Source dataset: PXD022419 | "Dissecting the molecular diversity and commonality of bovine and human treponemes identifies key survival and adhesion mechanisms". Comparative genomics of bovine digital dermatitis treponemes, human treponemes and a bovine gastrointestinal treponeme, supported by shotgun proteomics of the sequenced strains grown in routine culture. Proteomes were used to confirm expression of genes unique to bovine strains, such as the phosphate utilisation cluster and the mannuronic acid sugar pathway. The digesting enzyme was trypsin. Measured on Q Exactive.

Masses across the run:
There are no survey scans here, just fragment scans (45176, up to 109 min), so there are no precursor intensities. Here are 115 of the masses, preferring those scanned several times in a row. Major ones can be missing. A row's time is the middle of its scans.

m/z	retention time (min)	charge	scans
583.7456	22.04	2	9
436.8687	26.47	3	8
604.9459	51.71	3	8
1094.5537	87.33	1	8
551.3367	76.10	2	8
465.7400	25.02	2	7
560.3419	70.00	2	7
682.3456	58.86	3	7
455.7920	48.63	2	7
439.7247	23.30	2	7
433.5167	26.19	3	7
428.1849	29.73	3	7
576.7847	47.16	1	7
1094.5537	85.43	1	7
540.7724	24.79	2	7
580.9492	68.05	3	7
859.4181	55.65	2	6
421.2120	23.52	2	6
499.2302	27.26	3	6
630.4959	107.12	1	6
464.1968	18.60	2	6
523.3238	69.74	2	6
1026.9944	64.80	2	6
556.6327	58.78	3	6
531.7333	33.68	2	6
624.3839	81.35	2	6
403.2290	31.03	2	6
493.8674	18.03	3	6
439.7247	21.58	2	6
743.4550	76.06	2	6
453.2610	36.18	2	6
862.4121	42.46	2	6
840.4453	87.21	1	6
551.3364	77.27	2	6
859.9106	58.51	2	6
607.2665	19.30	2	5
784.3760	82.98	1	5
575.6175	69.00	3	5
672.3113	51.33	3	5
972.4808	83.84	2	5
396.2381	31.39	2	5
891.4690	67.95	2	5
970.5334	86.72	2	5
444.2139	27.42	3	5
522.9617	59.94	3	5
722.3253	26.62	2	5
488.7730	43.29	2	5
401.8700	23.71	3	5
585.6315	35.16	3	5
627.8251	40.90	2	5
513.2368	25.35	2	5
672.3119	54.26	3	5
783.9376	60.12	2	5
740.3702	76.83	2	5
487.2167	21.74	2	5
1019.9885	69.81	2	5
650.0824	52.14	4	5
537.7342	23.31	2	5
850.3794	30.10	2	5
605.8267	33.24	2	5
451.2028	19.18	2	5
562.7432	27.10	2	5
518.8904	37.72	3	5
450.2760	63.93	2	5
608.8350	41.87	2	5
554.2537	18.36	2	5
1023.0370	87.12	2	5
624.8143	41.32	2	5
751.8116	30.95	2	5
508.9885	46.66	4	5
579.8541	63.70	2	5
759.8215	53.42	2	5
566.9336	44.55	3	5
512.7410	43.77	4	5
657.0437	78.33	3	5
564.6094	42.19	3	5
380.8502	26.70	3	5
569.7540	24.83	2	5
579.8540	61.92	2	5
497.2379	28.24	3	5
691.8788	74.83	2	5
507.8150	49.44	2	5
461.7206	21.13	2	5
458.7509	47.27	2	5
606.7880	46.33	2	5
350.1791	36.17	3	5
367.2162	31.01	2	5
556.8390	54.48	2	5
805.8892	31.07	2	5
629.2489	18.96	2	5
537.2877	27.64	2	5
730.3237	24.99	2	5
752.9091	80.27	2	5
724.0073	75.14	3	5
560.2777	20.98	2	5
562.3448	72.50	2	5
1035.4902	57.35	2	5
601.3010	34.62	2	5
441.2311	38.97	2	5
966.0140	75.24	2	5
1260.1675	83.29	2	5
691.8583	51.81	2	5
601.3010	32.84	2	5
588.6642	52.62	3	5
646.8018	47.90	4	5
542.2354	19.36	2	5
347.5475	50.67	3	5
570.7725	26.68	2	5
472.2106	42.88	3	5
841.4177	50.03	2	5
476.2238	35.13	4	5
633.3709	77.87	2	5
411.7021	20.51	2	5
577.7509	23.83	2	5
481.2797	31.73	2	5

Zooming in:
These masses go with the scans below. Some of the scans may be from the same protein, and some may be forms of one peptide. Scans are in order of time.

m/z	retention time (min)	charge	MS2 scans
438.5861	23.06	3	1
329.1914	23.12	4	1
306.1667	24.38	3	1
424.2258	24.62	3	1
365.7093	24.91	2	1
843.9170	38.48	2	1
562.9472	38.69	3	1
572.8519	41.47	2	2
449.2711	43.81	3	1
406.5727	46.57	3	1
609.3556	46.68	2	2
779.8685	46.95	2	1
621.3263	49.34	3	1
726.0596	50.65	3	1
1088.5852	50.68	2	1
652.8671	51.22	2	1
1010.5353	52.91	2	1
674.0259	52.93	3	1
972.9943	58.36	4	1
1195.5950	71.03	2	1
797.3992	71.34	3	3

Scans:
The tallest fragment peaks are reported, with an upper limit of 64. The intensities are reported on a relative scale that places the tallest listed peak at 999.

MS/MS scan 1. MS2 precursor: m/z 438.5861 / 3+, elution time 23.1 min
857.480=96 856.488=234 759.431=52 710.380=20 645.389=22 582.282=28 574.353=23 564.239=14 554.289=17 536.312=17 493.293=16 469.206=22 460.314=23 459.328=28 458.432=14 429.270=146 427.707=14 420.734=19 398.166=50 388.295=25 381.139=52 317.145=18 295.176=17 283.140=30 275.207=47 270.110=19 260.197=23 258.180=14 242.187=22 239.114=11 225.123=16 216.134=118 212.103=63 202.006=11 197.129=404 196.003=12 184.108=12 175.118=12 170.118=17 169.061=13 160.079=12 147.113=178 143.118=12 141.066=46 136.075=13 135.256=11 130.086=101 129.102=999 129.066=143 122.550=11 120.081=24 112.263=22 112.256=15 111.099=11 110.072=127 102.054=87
Candidate: EISKPNADALKK (prob. 99%)
Source protein: Formate--tetrahydrofolate ligase (fhs, S6A2T9, Treponema pedis)
Assigned peaks: 147.113: y1, 275.207: y2, 388.295: y3, 459.328: y4, 574.353: y5, 645.389: y6, 759.431: y7, 856.488: y8, 536.312: y10^2+, 129.102: y1-H2O, 130.086: y1-NH3, 258.180: y2-NH3, 225.123: b2-H2O, 102.054: a1, 283.140: internal PNA, 398.166: internal PNAD, 469.206: internal PNADA

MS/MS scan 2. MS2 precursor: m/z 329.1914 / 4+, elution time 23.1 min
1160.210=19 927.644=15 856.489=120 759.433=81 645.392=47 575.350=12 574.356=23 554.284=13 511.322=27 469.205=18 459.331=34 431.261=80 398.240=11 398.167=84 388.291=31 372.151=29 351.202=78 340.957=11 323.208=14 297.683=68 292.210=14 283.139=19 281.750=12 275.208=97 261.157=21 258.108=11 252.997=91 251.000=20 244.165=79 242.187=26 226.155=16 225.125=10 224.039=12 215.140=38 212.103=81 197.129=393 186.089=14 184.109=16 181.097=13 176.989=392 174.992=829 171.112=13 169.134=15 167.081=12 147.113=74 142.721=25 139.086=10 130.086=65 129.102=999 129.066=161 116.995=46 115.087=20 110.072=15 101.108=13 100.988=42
Same neutral mass as scan 1, in a different charge state and at about the same time. Shared peaks include that scan's y1, y2, y3, y4, y5, y6, y7 and y8.
Candidate: EISKPNADALKK (prob. 90%)
Source protein: Formate--tetrahydrofolate ligase (fhs, S6A2T9, Treponema pedis)
Assigned peaks: 147.113: y1, 275.208: y2, 388.291: y3, 459.331: y4, 574.356: y5, 645.392: y6, 759.433: y7, 856.489: y8, 129.102: y1-H2O, 130.086: y1-NH3, 225.125: b2-H2O, 215.140: a2, 101.108: imm K

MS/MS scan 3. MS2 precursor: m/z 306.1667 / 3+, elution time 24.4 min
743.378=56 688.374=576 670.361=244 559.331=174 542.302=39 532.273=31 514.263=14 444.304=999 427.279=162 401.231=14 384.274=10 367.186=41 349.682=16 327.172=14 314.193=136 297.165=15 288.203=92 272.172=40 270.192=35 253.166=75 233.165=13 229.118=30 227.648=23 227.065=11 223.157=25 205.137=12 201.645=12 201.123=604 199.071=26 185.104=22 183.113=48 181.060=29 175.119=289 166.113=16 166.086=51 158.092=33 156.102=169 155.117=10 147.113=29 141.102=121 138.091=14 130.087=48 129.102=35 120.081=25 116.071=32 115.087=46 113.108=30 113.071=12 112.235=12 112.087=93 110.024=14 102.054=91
Candidate: DIEDLRR (prob. 99%)
Source protein: Formate--tetrahydrofolate ligase (fhs, S6A2T9, Treponema pedis)
Assigned peaks: 175.119: y1, 166.113: y2^2+, 444.304: y3, 559.331: y4, 688.374: y5, 401.231: y6^2+, 229.118: b2, 158.092: y1-NH3, 314.193: y2-NH3, 427.279: y3-NH3, 542.302: y4-NH3, 670.361: y5-H2O, 201.123: a2, 270.192: internal LR, 514.263: internal EDLR, 102.054: imm E, 112.087: imm R-NH3

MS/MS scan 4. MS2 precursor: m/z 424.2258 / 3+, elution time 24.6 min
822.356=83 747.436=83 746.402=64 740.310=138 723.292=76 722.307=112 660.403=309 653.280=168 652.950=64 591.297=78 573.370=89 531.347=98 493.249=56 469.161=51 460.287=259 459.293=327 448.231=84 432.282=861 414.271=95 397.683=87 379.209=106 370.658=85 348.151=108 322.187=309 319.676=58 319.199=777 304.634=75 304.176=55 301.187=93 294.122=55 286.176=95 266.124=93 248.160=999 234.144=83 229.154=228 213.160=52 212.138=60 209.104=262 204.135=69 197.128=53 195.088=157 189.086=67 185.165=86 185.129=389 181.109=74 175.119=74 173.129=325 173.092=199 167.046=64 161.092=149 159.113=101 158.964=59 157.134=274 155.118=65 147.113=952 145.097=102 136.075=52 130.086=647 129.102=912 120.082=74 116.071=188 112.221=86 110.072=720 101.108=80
Candidate: IAHGC(cam)NSVIATK (prob. 99%)
Source protein: Formate--tetrahydrofolate ligase (fhs, S6A2T9, Treponema pedis)
Assigned peaks: 147.113: y1, 248.160: y2, 319.199: y3, 432.282: y4, 531.347: y5, 185.129: b2, 322.187: b3, 379.209: b4, 653.280: b6, 740.310: b7, 370.658: b7^2+, 129.102: y1-H2O, 130.086: y1-NH3, 116.071: y2-NH3^2+, 301.187: y3-H2O, 414.271: y4-H2O, 304.176: b3-H2O, 722.307: b7-H2O, 723.292: b7-NH3, 822.356: b8-NH3, 157.134: a2, 145.097: internal AT-CO, 173.092: internal AT, 181.109: internal AH-CO, 185.165: internal VI-CO, 195.088: internal HG, 209.104: internal AH, 213.160: internal VI, 266.124: internal AHG, 286.176: internal IAT, 469.161: internal HGC(cam)N, 101.108: imm K, 110.072: imm H

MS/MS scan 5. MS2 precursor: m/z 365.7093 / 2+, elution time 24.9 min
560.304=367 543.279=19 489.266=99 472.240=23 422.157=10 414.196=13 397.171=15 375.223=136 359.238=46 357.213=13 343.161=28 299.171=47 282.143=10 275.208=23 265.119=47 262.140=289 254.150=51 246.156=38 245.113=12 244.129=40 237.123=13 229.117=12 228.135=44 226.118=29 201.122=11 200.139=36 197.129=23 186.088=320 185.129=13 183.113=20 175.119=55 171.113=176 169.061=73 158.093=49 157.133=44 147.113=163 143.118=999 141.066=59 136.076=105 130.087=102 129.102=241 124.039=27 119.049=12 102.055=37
Candidate: GLANLDK (prob. 90%)
Source protein: Formate--tetrahydrofolate ligase (fhs, S6A2T9, Treponema pedis)
Assigned peaks: 147.113: y1, 262.140: y2, 375.223: y3, 489.266: y4, 560.304: y5, 171.113: b2, 129.102: y1-H2O, 130.087: y1-NH3, 244.129: y2-H2O, 245.113: y2-NH3, 357.213: y3-H2O, 472.240: y4-NH3, 543.279: y5-NH3, 143.118: a2, 157.133: internal LA-CO, 158.093: internal AN-CO, 185.129: internal LA, 186.088: internal AN, 200.139: internal NL-CO, 201.122: internal LD-CO, 228.135: internal NL, 229.117: internal LD, 299.171: internal LAN, 343.161: internal NLD, 414.196: internal ANLD

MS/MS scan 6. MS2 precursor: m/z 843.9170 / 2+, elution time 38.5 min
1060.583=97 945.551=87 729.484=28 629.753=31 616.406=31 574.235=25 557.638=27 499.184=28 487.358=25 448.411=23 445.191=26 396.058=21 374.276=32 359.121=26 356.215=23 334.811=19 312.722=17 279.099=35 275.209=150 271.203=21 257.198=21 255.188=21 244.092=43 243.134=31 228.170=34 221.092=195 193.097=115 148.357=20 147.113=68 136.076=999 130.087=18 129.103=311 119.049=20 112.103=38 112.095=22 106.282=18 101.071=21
Candidate: YGYDQDSELELVKK (prob. 99%)
Source protein: Formate--tetrahydrofolate ligase (fhs, S6A2T9, Treponema pedis)
Assigned peaks: 147.113: y1, 275.209: y2, 374.276: y3, 487.358: y4, 616.406: y5, 729.484: y6, 945.551: y8, 1060.583: y9, 221.092: b2, 499.184: b4, 129.103: y1-H2O, 130.087: y1-NH3, 257.198: y2-H2O, 193.097: a2, 228.170: internal VK, 243.134: internal EL, 244.092: internal DQ, 279.099: internal YD, 356.215: internal LEL, 359.121: internal DQD, 445.191: internal DSEL, 101.071: imm Q, 136.076: imm Y

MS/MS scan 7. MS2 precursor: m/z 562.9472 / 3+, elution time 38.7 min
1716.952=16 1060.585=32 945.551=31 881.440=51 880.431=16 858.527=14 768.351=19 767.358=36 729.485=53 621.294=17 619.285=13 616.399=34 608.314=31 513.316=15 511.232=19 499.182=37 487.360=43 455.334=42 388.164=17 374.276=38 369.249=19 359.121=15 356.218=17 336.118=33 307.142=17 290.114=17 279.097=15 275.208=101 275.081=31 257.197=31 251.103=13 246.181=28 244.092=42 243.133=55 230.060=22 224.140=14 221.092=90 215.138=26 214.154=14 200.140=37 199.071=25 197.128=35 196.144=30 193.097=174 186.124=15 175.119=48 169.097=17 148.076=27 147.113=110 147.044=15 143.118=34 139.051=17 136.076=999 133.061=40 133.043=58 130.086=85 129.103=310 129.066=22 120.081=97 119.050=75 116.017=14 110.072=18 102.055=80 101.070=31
The same neutral mass as scan 6, at another charge and at about the same time. The peaks in common include scan 6's y1, y2, y3, y4, y5, y6, y8 and y9.
Candidate: YGYDQDSELELVKK (prob. 99%)
Source protein: Formate--tetrahydrofolate ligase (fhs, S6A2T9, Treponema pedis)
Assigned peaks: 147.113: y1, 275.208: y2, 374.276: y3, 487.360: y4, 616.399: y5, 729.485: y6, 858.527: y7, 945.551: y8, 1060.585: y9, 221.092: b2, 499.182: b4, 129.103: y1-H2O, 130.086: y1-NH3, 257.197: y2-H2O, 193.097: a2, 215.138: internal EL-CO, 243.133: internal EL, 244.092: internal DQ, 251.103: internal YD-CO, 279.097: internal YD, 336.118: internal GYD, 356.218: internal LEL, 359.121: internal DQD, 101.070: imm Q, 102.055: imm E, 136.076: imm Y

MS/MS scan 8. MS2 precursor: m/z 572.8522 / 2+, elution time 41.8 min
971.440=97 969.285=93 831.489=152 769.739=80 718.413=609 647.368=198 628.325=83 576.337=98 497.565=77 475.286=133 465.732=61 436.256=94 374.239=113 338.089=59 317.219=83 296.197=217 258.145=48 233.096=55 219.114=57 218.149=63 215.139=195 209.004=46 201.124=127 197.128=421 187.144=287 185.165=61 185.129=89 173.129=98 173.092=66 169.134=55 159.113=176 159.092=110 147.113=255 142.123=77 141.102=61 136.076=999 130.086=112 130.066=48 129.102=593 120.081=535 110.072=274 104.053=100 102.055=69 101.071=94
Candidate: LTVIAATTGGLK (prob. 99%)
Source protein: Formate--tetrahydrofolate ligase (fhs, S6A2T9, Treponema pedis)
Assigned peaks: 147.113: y1, 317.219: y3, 374.239: y4, 475.286: y5, 576.337: y6, 647.368: y7, 718.413: y8, 831.489: y9, 215.139: b2, 129.102: y1-H2O, 130.086: y1-NH3, 197.128: b2-H2O, 296.197: b3-H2O, 187.144: a2

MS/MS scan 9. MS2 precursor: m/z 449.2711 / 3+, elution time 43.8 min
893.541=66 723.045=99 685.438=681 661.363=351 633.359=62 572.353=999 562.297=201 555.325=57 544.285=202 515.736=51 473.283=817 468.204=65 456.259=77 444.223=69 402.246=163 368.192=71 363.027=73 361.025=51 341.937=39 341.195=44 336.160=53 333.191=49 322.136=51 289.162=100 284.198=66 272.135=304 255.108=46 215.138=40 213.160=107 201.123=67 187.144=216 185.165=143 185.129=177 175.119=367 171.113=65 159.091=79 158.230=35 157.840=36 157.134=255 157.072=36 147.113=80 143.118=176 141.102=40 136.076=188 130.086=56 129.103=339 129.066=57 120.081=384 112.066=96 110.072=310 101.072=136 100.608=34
Candidate: KFGQTVIVALNR (prob. 99%)
Source protein: Formate--tetrahydrofolate ligase (fhs, S6A2T9, Treponema pedis)
Assigned peaks: 175.119: y1, 289.162: y2, 402.246: y3, 473.283: y4, 572.353: y5, 685.438: y6, 333.191: b3, 562.297: b5, 661.363: b6, 272.135: y2-NH3, 456.259: y4-NH3, 555.325: y5-NH3, 444.223: b4-NH3, 544.285: b5-H2O, 143.118: internal VA-CO, 157.134: internal AL-CO, 171.113: internal VA, 185.129: internal AL, 185.165: internal VI-CO, 201.123: internal TV, 213.160: internal VI, 284.198: internal IVA, 101.072: imm Q, 120.081: imm F

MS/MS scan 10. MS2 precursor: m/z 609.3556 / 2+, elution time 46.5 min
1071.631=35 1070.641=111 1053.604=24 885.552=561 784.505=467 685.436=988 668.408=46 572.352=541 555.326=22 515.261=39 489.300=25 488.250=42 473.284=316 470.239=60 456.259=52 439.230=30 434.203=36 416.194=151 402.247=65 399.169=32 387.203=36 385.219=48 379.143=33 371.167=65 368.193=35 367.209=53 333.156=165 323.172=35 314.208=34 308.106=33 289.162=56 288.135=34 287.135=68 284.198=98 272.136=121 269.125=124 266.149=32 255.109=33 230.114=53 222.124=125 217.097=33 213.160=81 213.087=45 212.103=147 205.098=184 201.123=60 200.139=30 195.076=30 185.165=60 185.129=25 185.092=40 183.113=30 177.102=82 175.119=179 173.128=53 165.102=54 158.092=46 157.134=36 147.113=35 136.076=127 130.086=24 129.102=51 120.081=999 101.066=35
Compared with scan 9, this peptide measures about 128.09 Da lighter. The peaks in common include that scan's y1, y2, y3, y4, y5 and y6. Shifted by that mass: scan 9's b3 to 205.098 (b2 here), b5 to 434.203 (b4 here).
Candidate: FGQTVIVALNR (prob. 99%)
Source protein: Formate--tetrahydrofolate ligase (fhs, S6A2T9, Treponema pedis)
Assigned peaks: 175.119: y1, 289.162: y2, 402.247: y3, 473.284: y4, 572.352: y5, 685.436: y6, 784.505: y7, 885.552: y8, 1070.641: y10, 205.098: b2, 333.156: b3, 434.203: b4, 158.092: y1-NH3, 272.136: y2-NH3, 385.219: y3-NH3, 456.259: y4-NH3, 555.326: y5-NH3, 668.408: y6-NH3, 1053.604: y10-NH3, 416.194: b4-H2O, 515.261: b5-H2O, 177.102: a2, 157.134: internal AL-CO, 173.128: internal TV-CO, 183.113: internal TV-H2O, 185.129: internal AL, 185.165: internal VI-CO, 201.123: internal TV, 212.103: internal QT-H2O, 213.160: internal VI, 230.114: internal QT, 269.125: internal GQT-H2O, 284.198: internal IVA, 287.135: internal GQT, 314.208: internal TVI, 120.081: imm F

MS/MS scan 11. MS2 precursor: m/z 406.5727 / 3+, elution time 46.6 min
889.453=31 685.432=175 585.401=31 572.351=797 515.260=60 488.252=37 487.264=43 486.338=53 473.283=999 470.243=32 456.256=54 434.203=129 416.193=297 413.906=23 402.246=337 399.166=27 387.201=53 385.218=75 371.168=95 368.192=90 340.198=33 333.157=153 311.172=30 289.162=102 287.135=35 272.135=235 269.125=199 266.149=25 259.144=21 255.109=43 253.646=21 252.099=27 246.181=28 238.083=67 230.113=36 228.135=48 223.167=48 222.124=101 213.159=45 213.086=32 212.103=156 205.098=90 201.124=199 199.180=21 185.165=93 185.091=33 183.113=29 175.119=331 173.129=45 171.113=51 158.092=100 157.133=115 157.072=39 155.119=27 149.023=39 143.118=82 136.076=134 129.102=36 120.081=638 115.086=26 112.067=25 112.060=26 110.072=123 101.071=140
The same neutral mass as scan 10, at another charge and at about the same time. Recurring here: scan 10's b3, b4, y1, y2, y3, y4, y5 and y6.
Candidate: FGQTVIVALNR (prob. 99%)
Source protein: Formate--tetrahydrofolate ligase (fhs, S6A2T9, Treponema pedis)
Assigned peaks: 175.119: y1, 289.162: y2, 402.246: y3, 473.283: y4, 572.351: y5, 685.432: y6, 205.098: b2, 333.157: b3, 434.203: b4, 158.092: y1-NH3, 272.135: y2-NH3, 385.218: y3-NH3, 456.256: y4-NH3, 416.193: b4-H2O, 515.260: b5-H2O, 143.118: internal VA-CO, 171.113: internal VA, 173.129: internal TV-CO, 183.113: internal TV-H2O, 185.165: internal VI-CO, 201.124: internal TV, 212.103: internal QT-H2O, 213.159: internal VI, 228.135: internal LN, 230.113: internal QT, 269.125: internal GQT-H2O, 287.135: internal GQT, 101.071: imm Q, 120.081: imm F

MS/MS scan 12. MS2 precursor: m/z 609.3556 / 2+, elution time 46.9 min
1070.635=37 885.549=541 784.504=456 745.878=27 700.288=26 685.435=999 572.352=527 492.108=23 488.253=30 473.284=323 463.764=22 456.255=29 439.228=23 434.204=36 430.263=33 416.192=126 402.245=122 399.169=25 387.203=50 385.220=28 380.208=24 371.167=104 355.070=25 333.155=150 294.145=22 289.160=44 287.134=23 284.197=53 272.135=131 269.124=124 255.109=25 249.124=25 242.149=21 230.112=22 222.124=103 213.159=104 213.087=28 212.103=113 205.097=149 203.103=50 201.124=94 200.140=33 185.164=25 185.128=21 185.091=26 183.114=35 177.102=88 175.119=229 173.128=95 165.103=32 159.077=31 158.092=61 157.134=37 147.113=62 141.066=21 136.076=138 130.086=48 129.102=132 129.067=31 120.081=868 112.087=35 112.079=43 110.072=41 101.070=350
The same precursor as scan 10 and at about the same time. Shared peaks include scan 10's y2, y3, y4, y5, y6, y7, y8 and y10.
Candidate: FGQTVIVALNR (prob. 99%)
Source protein: Formate--tetrahydrofolate ligase (fhs, S6A2T9, Treponema pedis)
Assigned peaks: 175.119: y1, 289.160: y2, 402.245: y3, 473.284: y4, 572.352: y5, 685.435: y6, 784.504: y7, 885.549: y8, 1070.635: y10, 205.097: b2, 333.155: b3, 434.204: b4, 158.092: y1-NH3, 272.135: y2-NH3, 385.220: y3-NH3, 456.255: y4-NH3, 416.192: b4-H2O, 177.102: a2, 157.134: internal AL-CO, 173.128: internal TV-CO, 183.114: internal TV-H2O, 185.128: internal AL, 185.164: internal VI-CO, 201.124: internal TV, 212.103: internal QT-H2O, 213.159: internal VI, 230.112: internal QT, 269.124: internal GQT-H2O, 284.197: internal IVA, 287.134: internal GQT, 101.070: imm Q, 112.087: imm R-NH3, 120.081: imm F

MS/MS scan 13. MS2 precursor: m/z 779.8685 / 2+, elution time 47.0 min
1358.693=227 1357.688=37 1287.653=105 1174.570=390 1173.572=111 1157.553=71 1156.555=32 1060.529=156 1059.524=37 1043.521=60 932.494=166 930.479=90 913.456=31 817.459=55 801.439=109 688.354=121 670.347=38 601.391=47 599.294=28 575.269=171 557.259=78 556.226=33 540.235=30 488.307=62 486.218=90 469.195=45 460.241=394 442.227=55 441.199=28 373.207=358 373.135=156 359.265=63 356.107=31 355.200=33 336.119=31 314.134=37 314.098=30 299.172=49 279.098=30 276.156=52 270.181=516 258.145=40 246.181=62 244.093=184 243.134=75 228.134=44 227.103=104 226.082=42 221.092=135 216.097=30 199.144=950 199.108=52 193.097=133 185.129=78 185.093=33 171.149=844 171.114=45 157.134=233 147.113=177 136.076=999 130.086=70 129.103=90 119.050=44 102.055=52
Relative to scan 6, this peptide measures about 128.10 Da lighter. Shared peaks include that scan's b2 and y1. Moved by the same mass: scan 6's y3 to 246.181 (y2 here), y4 to 359.265 (y3 here), y5 to 488.307 (y4 here), y6 to 601.391 (y5 here), y8 to 817.459 (y7 here).
Candidate: YGYDQDSELELVK (prob. 99%)
Source protein: Formate--tetrahydrofolate ligase (fhs, S6A2T9, Treponema pedis)
Assigned peaks: 147.113: y1, 246.181: y2, 359.265: y3, 488.307: y4, 601.391: y5, 817.459: y7, 932.494: y8, 221.092: b2, 129.103: y1-H2O, 130.086: y1-NH3, 1043.521: y9-NH3, 193.097: a2, 336.119: internal GYD, 102.055: imm E, 136.076: imm Y
Probably co-isolated: VVAINEELLDSPEK, charge 2, m/z 778.42; its peaks: 199.144: b2, 270.181: b3, 276.156: y2, 373.207: y3, 460.241: y4, 575.269: y5, 688.354: y6, 801.439: y7, 930.479: y8, 1059.524: y9, 1357.688: y12

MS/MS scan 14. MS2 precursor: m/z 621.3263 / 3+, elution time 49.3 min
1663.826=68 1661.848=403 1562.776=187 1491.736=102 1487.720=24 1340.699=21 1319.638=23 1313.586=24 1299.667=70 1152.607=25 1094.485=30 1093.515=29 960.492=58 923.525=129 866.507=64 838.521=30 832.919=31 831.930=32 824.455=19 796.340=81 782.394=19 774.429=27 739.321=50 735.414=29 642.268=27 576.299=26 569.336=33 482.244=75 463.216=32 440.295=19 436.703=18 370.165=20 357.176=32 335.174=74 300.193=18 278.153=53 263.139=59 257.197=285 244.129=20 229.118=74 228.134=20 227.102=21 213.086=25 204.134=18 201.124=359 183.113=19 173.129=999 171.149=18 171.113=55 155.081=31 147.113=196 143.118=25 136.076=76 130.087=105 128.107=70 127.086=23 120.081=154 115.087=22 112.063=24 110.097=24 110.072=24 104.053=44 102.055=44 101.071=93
Candidate: TVVALREPSLGPC(cam)FGMK (prob. 99%)
Source protein: Formate--tetrahydrofolate ligase (fhs, S6A2T9, Treponema pedis)
Assigned peaks: 147.113: y1, 278.153: y2, 335.174: y3, 482.244: y4, 642.268: y5, 739.321: y6, 370.165: y6^2+, 796.340: y7, 1093.515: y10, 1491.736: y13, 1562.776: y14, 1661.848: y15, 201.124: b2, 300.193: b3, 866.507: b8, 130.087: y1-NH3, 183.113: b2-H2O, 173.129: a2, 127.086: internal GP-CO, 143.118: internal VA-CO, 155.081: internal GP, 171.113: internal VA, 227.102: internal EP, 440.295: internal VALR, 102.055: imm E, 104.053: imm M, 120.081: imm F

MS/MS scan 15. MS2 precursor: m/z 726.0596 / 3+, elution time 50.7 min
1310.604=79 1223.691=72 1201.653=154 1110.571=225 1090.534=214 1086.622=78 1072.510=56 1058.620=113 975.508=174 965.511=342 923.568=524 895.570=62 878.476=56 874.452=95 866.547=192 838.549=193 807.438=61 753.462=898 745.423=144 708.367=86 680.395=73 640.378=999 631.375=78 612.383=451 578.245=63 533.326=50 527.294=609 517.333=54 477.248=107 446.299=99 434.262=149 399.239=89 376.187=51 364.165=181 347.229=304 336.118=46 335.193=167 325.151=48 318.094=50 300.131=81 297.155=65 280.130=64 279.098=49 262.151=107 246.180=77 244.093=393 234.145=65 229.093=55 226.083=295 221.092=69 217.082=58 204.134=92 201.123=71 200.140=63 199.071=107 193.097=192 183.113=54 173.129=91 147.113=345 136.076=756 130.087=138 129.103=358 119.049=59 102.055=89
Candidate: RIEQIILGYDTENNAVTVK (prob. 99%)
Source protein: Formate--tetrahydrofolate ligase (fhs, S6A2T9, Treponema pedis)
Assigned peaks: 147.113: y1, 246.180: y2, 347.229: y3, 446.299: y4, 517.333: y5, 631.375: y6, 745.423: y7, 874.452: y8, 975.508: y9, 1090.534: y10, 1310.604: y12, 399.239: b3, 527.294: b4, 640.378: b5, 753.462: b6, 866.547: b7, 923.568: b8, 1086.622: b9, 1201.653: b10, 129.103: y1-H2O, 130.087: y1-NH3, 1072.510: y10-H2O, 612.383: a5, 838.549: a7, 895.570: a8, 173.129: internal VT-CO, 183.113: internal VT-H2O, 193.097: internal GY-CO, 199.071: internal DT-H2O, 201.123: internal VT, 217.082: internal DT, 221.092: internal GY, 226.083: internal EN-H2O, 229.093: internal NN, 244.093: internal EN, 279.098: internal YD, 300.131: internal NNA, 336.118: internal GYD, 102.055: imm E, 136.076: imm Y

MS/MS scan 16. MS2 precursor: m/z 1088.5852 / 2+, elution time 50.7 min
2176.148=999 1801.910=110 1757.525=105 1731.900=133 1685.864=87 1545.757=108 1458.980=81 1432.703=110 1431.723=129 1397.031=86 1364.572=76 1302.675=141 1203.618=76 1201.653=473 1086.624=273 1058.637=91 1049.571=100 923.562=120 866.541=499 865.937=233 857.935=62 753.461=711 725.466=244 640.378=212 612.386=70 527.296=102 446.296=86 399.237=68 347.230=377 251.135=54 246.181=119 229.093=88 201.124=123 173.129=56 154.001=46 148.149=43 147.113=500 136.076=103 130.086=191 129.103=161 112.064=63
The same neutral mass as scan 15, in a different charge state and at about the same time. Shared peaks include that scan's b7, b8, b9, b10, y1, y2, y3 and y4.
Candidate: RIEQIILGYDTENNAVTVK (prob. 99%)
Source protein: Formate--tetrahydrofolate ligase (fhs, S6A2T9, Treponema pedis)
Assigned peaks: 147.113: y1, 246.181: y2, 347.230: y3, 446.296: y4, 399.237: b3, 527.296: b4, 640.378: b5, 753.461: b6, 866.541: b7, 923.562: b8, 1086.624: b9, 1201.653: b10, 1431.723: b12, 865.937: b15^2+, 129.103: y1-H2O, 130.086: y1-NH3, 612.386: a5, 725.466: a6, 1058.637: a9, 2176.148: parent, 173.129: internal VT-CO, 201.124: internal VT, 229.093: internal NN, 136.076: imm Y

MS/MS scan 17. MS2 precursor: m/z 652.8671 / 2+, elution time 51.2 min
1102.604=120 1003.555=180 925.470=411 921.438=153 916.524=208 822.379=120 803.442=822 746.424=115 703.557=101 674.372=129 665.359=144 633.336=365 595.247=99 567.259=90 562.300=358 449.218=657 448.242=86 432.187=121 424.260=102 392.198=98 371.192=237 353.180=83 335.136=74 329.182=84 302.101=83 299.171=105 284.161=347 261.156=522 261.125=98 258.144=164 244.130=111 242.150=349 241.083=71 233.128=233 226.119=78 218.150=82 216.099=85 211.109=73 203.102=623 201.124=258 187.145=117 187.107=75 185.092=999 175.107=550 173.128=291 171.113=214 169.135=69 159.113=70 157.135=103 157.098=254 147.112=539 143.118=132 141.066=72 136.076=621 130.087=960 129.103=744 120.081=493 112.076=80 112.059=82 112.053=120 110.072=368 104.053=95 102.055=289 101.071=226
Candidate: TTVSIGLALGMNK (prob. 99%)
Source protein: Formate--tetrahydrofolate ligase (fhs, S6A2T9, Treponema pedis)
Assigned peaks: 147.112: y1, 261.156: y2, 392.198: y3, 449.218: y4, 562.300: y5, 633.336: y6, 746.424: y7, 803.442: y8, 916.524: y9, 1003.555: y10, 203.102: b2, 129.103: y1-H2O, 130.087: y1-NH3, 244.130: y2-NH3, 432.187: y4-NH3, 185.092: b2-H2O, 284.161: b3-H2O, 371.192: b4-H2O, 175.107: a2, 143.118: internal IG-CO, 159.113: internal VS-CO, 171.113: internal IG, 173.128: internal TV-CO, 187.107: internal VS, 201.124: internal TV, 242.150: internal GLA, 258.144: internal SIG, 104.053: imm M

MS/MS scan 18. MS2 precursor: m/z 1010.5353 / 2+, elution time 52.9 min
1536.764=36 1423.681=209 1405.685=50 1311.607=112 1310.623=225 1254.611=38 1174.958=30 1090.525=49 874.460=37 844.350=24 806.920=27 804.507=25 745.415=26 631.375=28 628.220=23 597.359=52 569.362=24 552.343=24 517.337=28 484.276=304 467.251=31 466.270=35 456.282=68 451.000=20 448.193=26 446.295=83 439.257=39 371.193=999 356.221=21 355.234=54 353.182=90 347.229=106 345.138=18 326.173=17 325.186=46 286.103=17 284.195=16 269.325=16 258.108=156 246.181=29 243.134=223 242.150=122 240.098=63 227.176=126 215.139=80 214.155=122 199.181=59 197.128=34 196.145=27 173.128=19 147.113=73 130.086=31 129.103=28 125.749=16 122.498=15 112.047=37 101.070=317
Compared with scan 16, this peptide measures about 156.10 Da lighter. Shared peaks include scan 16's y1, y2, y3 and y4. Shifted by that mass: that scan's b3 to 243.134 (b2 here), b4 to 371.193 (b3 here), b5 to 484.276 (b4 here), b6 to 597.359 (b5 here).
Candidate: IEQIILGYDTENNAVTVK (prob. 99%)
Source protein: Formate--tetrahydrofolate ligase (fhs, S6A2T9, Treponema pedis)
Assigned peaks: 147.113: y1, 246.181: y2, 347.229: y3, 446.295: y4, 517.337: y5, 631.375: y6, 745.415: y7, 874.460: y8, 1090.525: y10, 1310.623: y12, 243.134: b2, 371.193: b3, 484.276: b4, 597.359: b5, 129.103: y1-H2O, 130.086: y1-NH3, 1405.685: y13-H2O, 353.182: b3-H2O, 466.270: b4-H2O, 467.251: b4-NH3, 215.139: a2, 456.282: a4, 569.362: a5, 199.181: internal II-CO, 214.155: internal QI-CO, 227.176: internal II, 240.098: internal EQ-H2O, 242.150: internal QI, 258.108: internal EQ, 284.195: internal ILG, 345.138: internal TEN, 355.234: internal QII, 101.070: imm Q

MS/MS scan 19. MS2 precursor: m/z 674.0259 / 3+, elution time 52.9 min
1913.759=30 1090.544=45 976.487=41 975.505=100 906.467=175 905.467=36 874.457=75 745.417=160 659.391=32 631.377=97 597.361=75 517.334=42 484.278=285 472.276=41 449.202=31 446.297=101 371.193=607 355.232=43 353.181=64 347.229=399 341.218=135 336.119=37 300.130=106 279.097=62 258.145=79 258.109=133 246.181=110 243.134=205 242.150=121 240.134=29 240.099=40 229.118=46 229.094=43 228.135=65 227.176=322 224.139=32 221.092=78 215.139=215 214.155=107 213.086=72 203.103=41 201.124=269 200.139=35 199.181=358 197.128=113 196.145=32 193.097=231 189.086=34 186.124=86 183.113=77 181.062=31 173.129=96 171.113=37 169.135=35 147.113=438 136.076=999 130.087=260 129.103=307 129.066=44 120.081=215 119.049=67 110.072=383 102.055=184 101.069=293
Same neutral mass as scan 18, at another charge and at about the same time. The peaks in common include scan 18's y2, y3, y4, y5, y6, y7, y8 and y10.
Candidate: IEQIILGYDTENNAVTVK (prob. 99%)
Source protein: Formate--tetrahydrofolate ligase (fhs, S6A2T9, Treponema pedis)
Assigned peaks: 147.113: y1, 246.181: y2, 347.229: y3, 446.297: y4, 517.334: y5, 631.377: y6, 745.417: y7, 874.457: y8, 975.505: y9, 1090.544: y10, 243.134: b2, 371.193: b3, 484.278: b4, 597.361: b5, 129.103: y1-H2O, 130.087: y1-NH3, 353.181: b3-H2O, 215.139: a2, 171.113: internal LG, 173.129: internal VT-CO, 183.113: internal VT-H2O, 193.097: internal GY-CO, 199.181: internal II-CO, 201.124: internal VT, 214.155: internal QI-CO, 221.092: internal GY, 227.176: internal II, 229.094: internal NN, 240.099: internal EQ-H2O, 242.150: internal QI, 258.109: internal EQ, 279.097: internal YD, 300.130: internal NNA, 336.119: internal GYD, 355.232: internal QII, 449.202: internal LGYD, 102.055: imm E, 136.076: imm Y

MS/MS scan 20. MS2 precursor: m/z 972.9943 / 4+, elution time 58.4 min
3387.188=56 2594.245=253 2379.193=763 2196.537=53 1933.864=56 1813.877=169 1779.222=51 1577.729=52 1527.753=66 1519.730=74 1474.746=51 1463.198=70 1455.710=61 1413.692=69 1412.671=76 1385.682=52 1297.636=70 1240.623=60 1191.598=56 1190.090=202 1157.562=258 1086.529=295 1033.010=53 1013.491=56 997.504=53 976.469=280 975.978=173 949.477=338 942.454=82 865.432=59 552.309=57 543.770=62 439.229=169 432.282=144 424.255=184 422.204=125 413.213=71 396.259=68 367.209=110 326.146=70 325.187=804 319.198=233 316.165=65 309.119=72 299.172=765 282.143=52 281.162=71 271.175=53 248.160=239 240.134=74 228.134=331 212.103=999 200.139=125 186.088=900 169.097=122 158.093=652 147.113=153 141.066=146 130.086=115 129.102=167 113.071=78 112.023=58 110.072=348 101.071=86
Against scan 4, this peptide measures about 2618.29 Da heavier. Shared peaks include that scan's y1, y2, y3 and y4.
Candidate: NAINPNLVQTTENTPAFIHGGPFANIAHGC(cam)NSVIATK (prob. 99%)
Source protein: Formate--tetrahydrofolate ligase (fhs, S6A2T9, Treponema pedis)
Assigned peaks: 147.113: y1, 248.160: y2, 319.198: y3, 432.282: y4, 949.477: y9, 1086.529: y10, 543.770: y10^2+, 1157.562: y11, 1455.710: y14, 1813.877: y18, 975.978: y19^2+, 2379.193: y23, 1190.090: y23^2+, 1240.623: y24^2+, 2594.245: y25, 1297.636: y25^2+, 865.432: y25^3+, 1412.671: y27^2+, 1463.198: y28^2+, 186.088: b2, 299.172: b3, 413.213: b4, 129.102: y1-H2O, 130.086: y1-NH3, 281.162: b3-H2O, 282.143: b3-NH3, 158.093: a2, 271.175: a3, 169.097: internal PA, 200.139: internal IN-CO, 212.103: internal NP, 228.134: internal IN, 316.165: internal PAF, 325.187: internal INP, 326.146: internal NPN, 424.255: internal PNLV, 439.229: internal INPN, 552.309: internal PNLVQ, 101.071: imm Q, 110.072: imm H

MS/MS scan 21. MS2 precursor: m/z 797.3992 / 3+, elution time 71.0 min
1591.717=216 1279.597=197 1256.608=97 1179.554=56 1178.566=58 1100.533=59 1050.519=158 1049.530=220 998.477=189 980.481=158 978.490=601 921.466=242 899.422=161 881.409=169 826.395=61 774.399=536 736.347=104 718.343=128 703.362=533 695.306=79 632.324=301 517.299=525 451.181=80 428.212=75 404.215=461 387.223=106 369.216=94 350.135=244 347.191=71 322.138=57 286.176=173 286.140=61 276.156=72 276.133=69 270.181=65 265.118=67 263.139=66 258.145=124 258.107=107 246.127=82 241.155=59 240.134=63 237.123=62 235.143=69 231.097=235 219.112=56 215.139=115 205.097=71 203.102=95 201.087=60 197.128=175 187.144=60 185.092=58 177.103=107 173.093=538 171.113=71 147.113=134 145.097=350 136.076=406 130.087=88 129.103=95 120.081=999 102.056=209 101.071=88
Candidate: TALTYGEYVITEAGFAADLGAEK (prob. 99%)
Source protein: Formate--tetrahydrofolate ligase (fhs, S6A2T9, Treponema pedis)
Assigned peaks: 147.113: y1, 276.156: y2, 347.191: y3, 404.215: y4, 517.299: y5, 632.324: y6, 703.362: y7, 774.399: y8, 921.466: y9, 978.490: y10, 1049.530: y11, 1178.566: y12, 173.093: b2, 286.176: b3, 387.223: b4, 736.347: b7, 899.422: b8, 998.477: b9, 129.103: y1-H2O, 130.087: y1-NH3, 258.145: y2-H2O, 1100.533: y21-H2O^2+, 369.216: b4-H2O, 718.343: b7-H2O, 881.409: b8-H2O, 980.481: b9-H2O, 145.097: a2, 171.113: internal LG, 177.103: internal GF-CO, 187.144: internal LT-CO, 197.128: internal LT-H2O, 201.087: internal EA, 203.102: internal TE-CO, 205.097: internal GF, 215.139: internal LT, 219.112: internal FA, 231.097: internal TE, 235.143: internal YV-CO, 237.123: internal TY-CO, 258.107: internal EAG, 263.139: internal YV, 265.118: internal TY, 276.133: internal AGF, 286.140: internal DLG, 322.138: internal TYG, 350.135: internal YGE, 451.181: internal TYGE, 102.056: imm E, 120.081: imm F, 136.076: imm Y

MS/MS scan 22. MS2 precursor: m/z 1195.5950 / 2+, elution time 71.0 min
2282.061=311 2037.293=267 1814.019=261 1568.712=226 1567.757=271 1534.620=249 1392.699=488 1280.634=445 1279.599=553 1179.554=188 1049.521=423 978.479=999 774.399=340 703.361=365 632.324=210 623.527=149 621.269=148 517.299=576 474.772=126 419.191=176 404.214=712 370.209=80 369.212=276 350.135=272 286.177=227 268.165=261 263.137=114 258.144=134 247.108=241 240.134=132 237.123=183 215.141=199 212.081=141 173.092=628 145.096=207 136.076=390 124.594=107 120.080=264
Same neutral mass as scan 21, at another charge and at about the same time. Shared peaks include scan 21's b3, y4, y5, y6, y7, y8, y10 and y11.
Candidate: TALTYGEYVITEAGFAADLGAEK (prob. 99%)
Source protein: Formate--tetrahydrofolate ligase (fhs, S6A2T9, Treponema pedis)
Assigned peaks: 404.214: y4, 517.299: y5, 632.324: y6, 703.361: y7, 774.399: y8, 978.479: y10, 1049.521: y11, 1392.699: y14, 173.092: b2, 286.177: b3, 258.144: y2-H2O, 268.165: b3-H2O, 369.212: b4-H2O, 145.096: a2, 215.141: internal LT, 263.137: internal YV, 350.135: internal YGE, 120.080: imm F, 136.076: imm Y

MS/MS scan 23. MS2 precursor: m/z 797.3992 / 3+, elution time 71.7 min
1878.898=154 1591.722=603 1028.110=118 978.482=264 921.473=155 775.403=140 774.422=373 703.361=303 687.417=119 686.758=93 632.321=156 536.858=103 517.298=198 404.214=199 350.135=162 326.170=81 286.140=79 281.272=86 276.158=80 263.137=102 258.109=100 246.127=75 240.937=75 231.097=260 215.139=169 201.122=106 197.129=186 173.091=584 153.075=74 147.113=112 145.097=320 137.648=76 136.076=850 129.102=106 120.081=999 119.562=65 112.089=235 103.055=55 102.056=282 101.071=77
Same precursor as scan 21. Recurring here: that scan's y1, y2, y4, y5, y6, y7, y9 and y10.
Candidate: TALTYGEYVITEAGFAADLGAEK (prob. 90%)
Source protein: Formate--tetrahydrofolate ligase (fhs, S6A2T9, Treponema pedis)
Assigned peaks: 147.113: y1, 276.158: y2, 404.214: y4, 517.298: y5, 632.321: y6, 703.361: y7, 921.473: y9, 978.482: y10, 173.091: b2, 129.102: y1-H2O, 145.097: a2, 197.129: internal LT-H2O, 215.139: internal LT, 231.097: internal TE, 258.109: internal EAG, 263.137: internal YV, 286.140: internal DLG, 350.135: internal YGE, 102.056: imm E, 120.081: imm F, 136.076: imm Y

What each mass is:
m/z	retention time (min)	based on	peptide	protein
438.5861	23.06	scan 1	EISKPNADALKK	fhs
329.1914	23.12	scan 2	EISKPNADALKK	fhs
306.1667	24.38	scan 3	DIEDLRR	fhs
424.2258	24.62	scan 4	IAHGC(cam)NSVIATK	fhs
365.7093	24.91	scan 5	GLANLDK	fhs
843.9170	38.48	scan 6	YGYDQDSELELVKK	fhs
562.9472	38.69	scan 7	YGYDQDSELELVKK	fhs
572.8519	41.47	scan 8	LTVIAATTGGLK	fhs
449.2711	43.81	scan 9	KFGQTVIVALNR	fhs
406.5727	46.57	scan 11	FGQTVIVALNR	fhs
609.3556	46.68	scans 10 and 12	FGQTVIVALNR	fhs
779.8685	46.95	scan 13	YGYDQDSELELVK	fhs
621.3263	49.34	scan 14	TVVALREPSLGPC(cam)FGMK	fhs
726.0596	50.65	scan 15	RIEQIILGYDTENNAVTVK	fhs
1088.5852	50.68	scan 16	RIEQIILGYDTENNAVTVK	fhs
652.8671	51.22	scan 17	TTVSIGLALGMNK	fhs
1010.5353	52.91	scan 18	IEQIILGYDTENNAVTVK	fhs
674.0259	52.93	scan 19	IEQIILGYDTENNAVTVK	fhs
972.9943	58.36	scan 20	NAINPNLVQTTENTPAFIHGGPFANIAHGC(cam)NSVIATK	fhs
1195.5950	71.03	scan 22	TALTYGEYVITEAGFAADLGAEK	fhs
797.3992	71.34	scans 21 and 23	TALTYGEYVITEAGFAADLGAEK	fhs

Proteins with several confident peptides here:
- Scans 1, 2, 3, 4, 5, 6, 7, 8, 9, 10, 11, 12, 13, 14, 15, 16, 17, 18, 19, 20, 21, 22 and 23: 15 peptides of Formate--tetrahydrofolate ligase (fhs, S6A2T9, Treponema pedis). These scans cover residues 32-44, 49-65, 170-195, 209-268, 283-294, 303-321 and 328-353 of its 515 residues.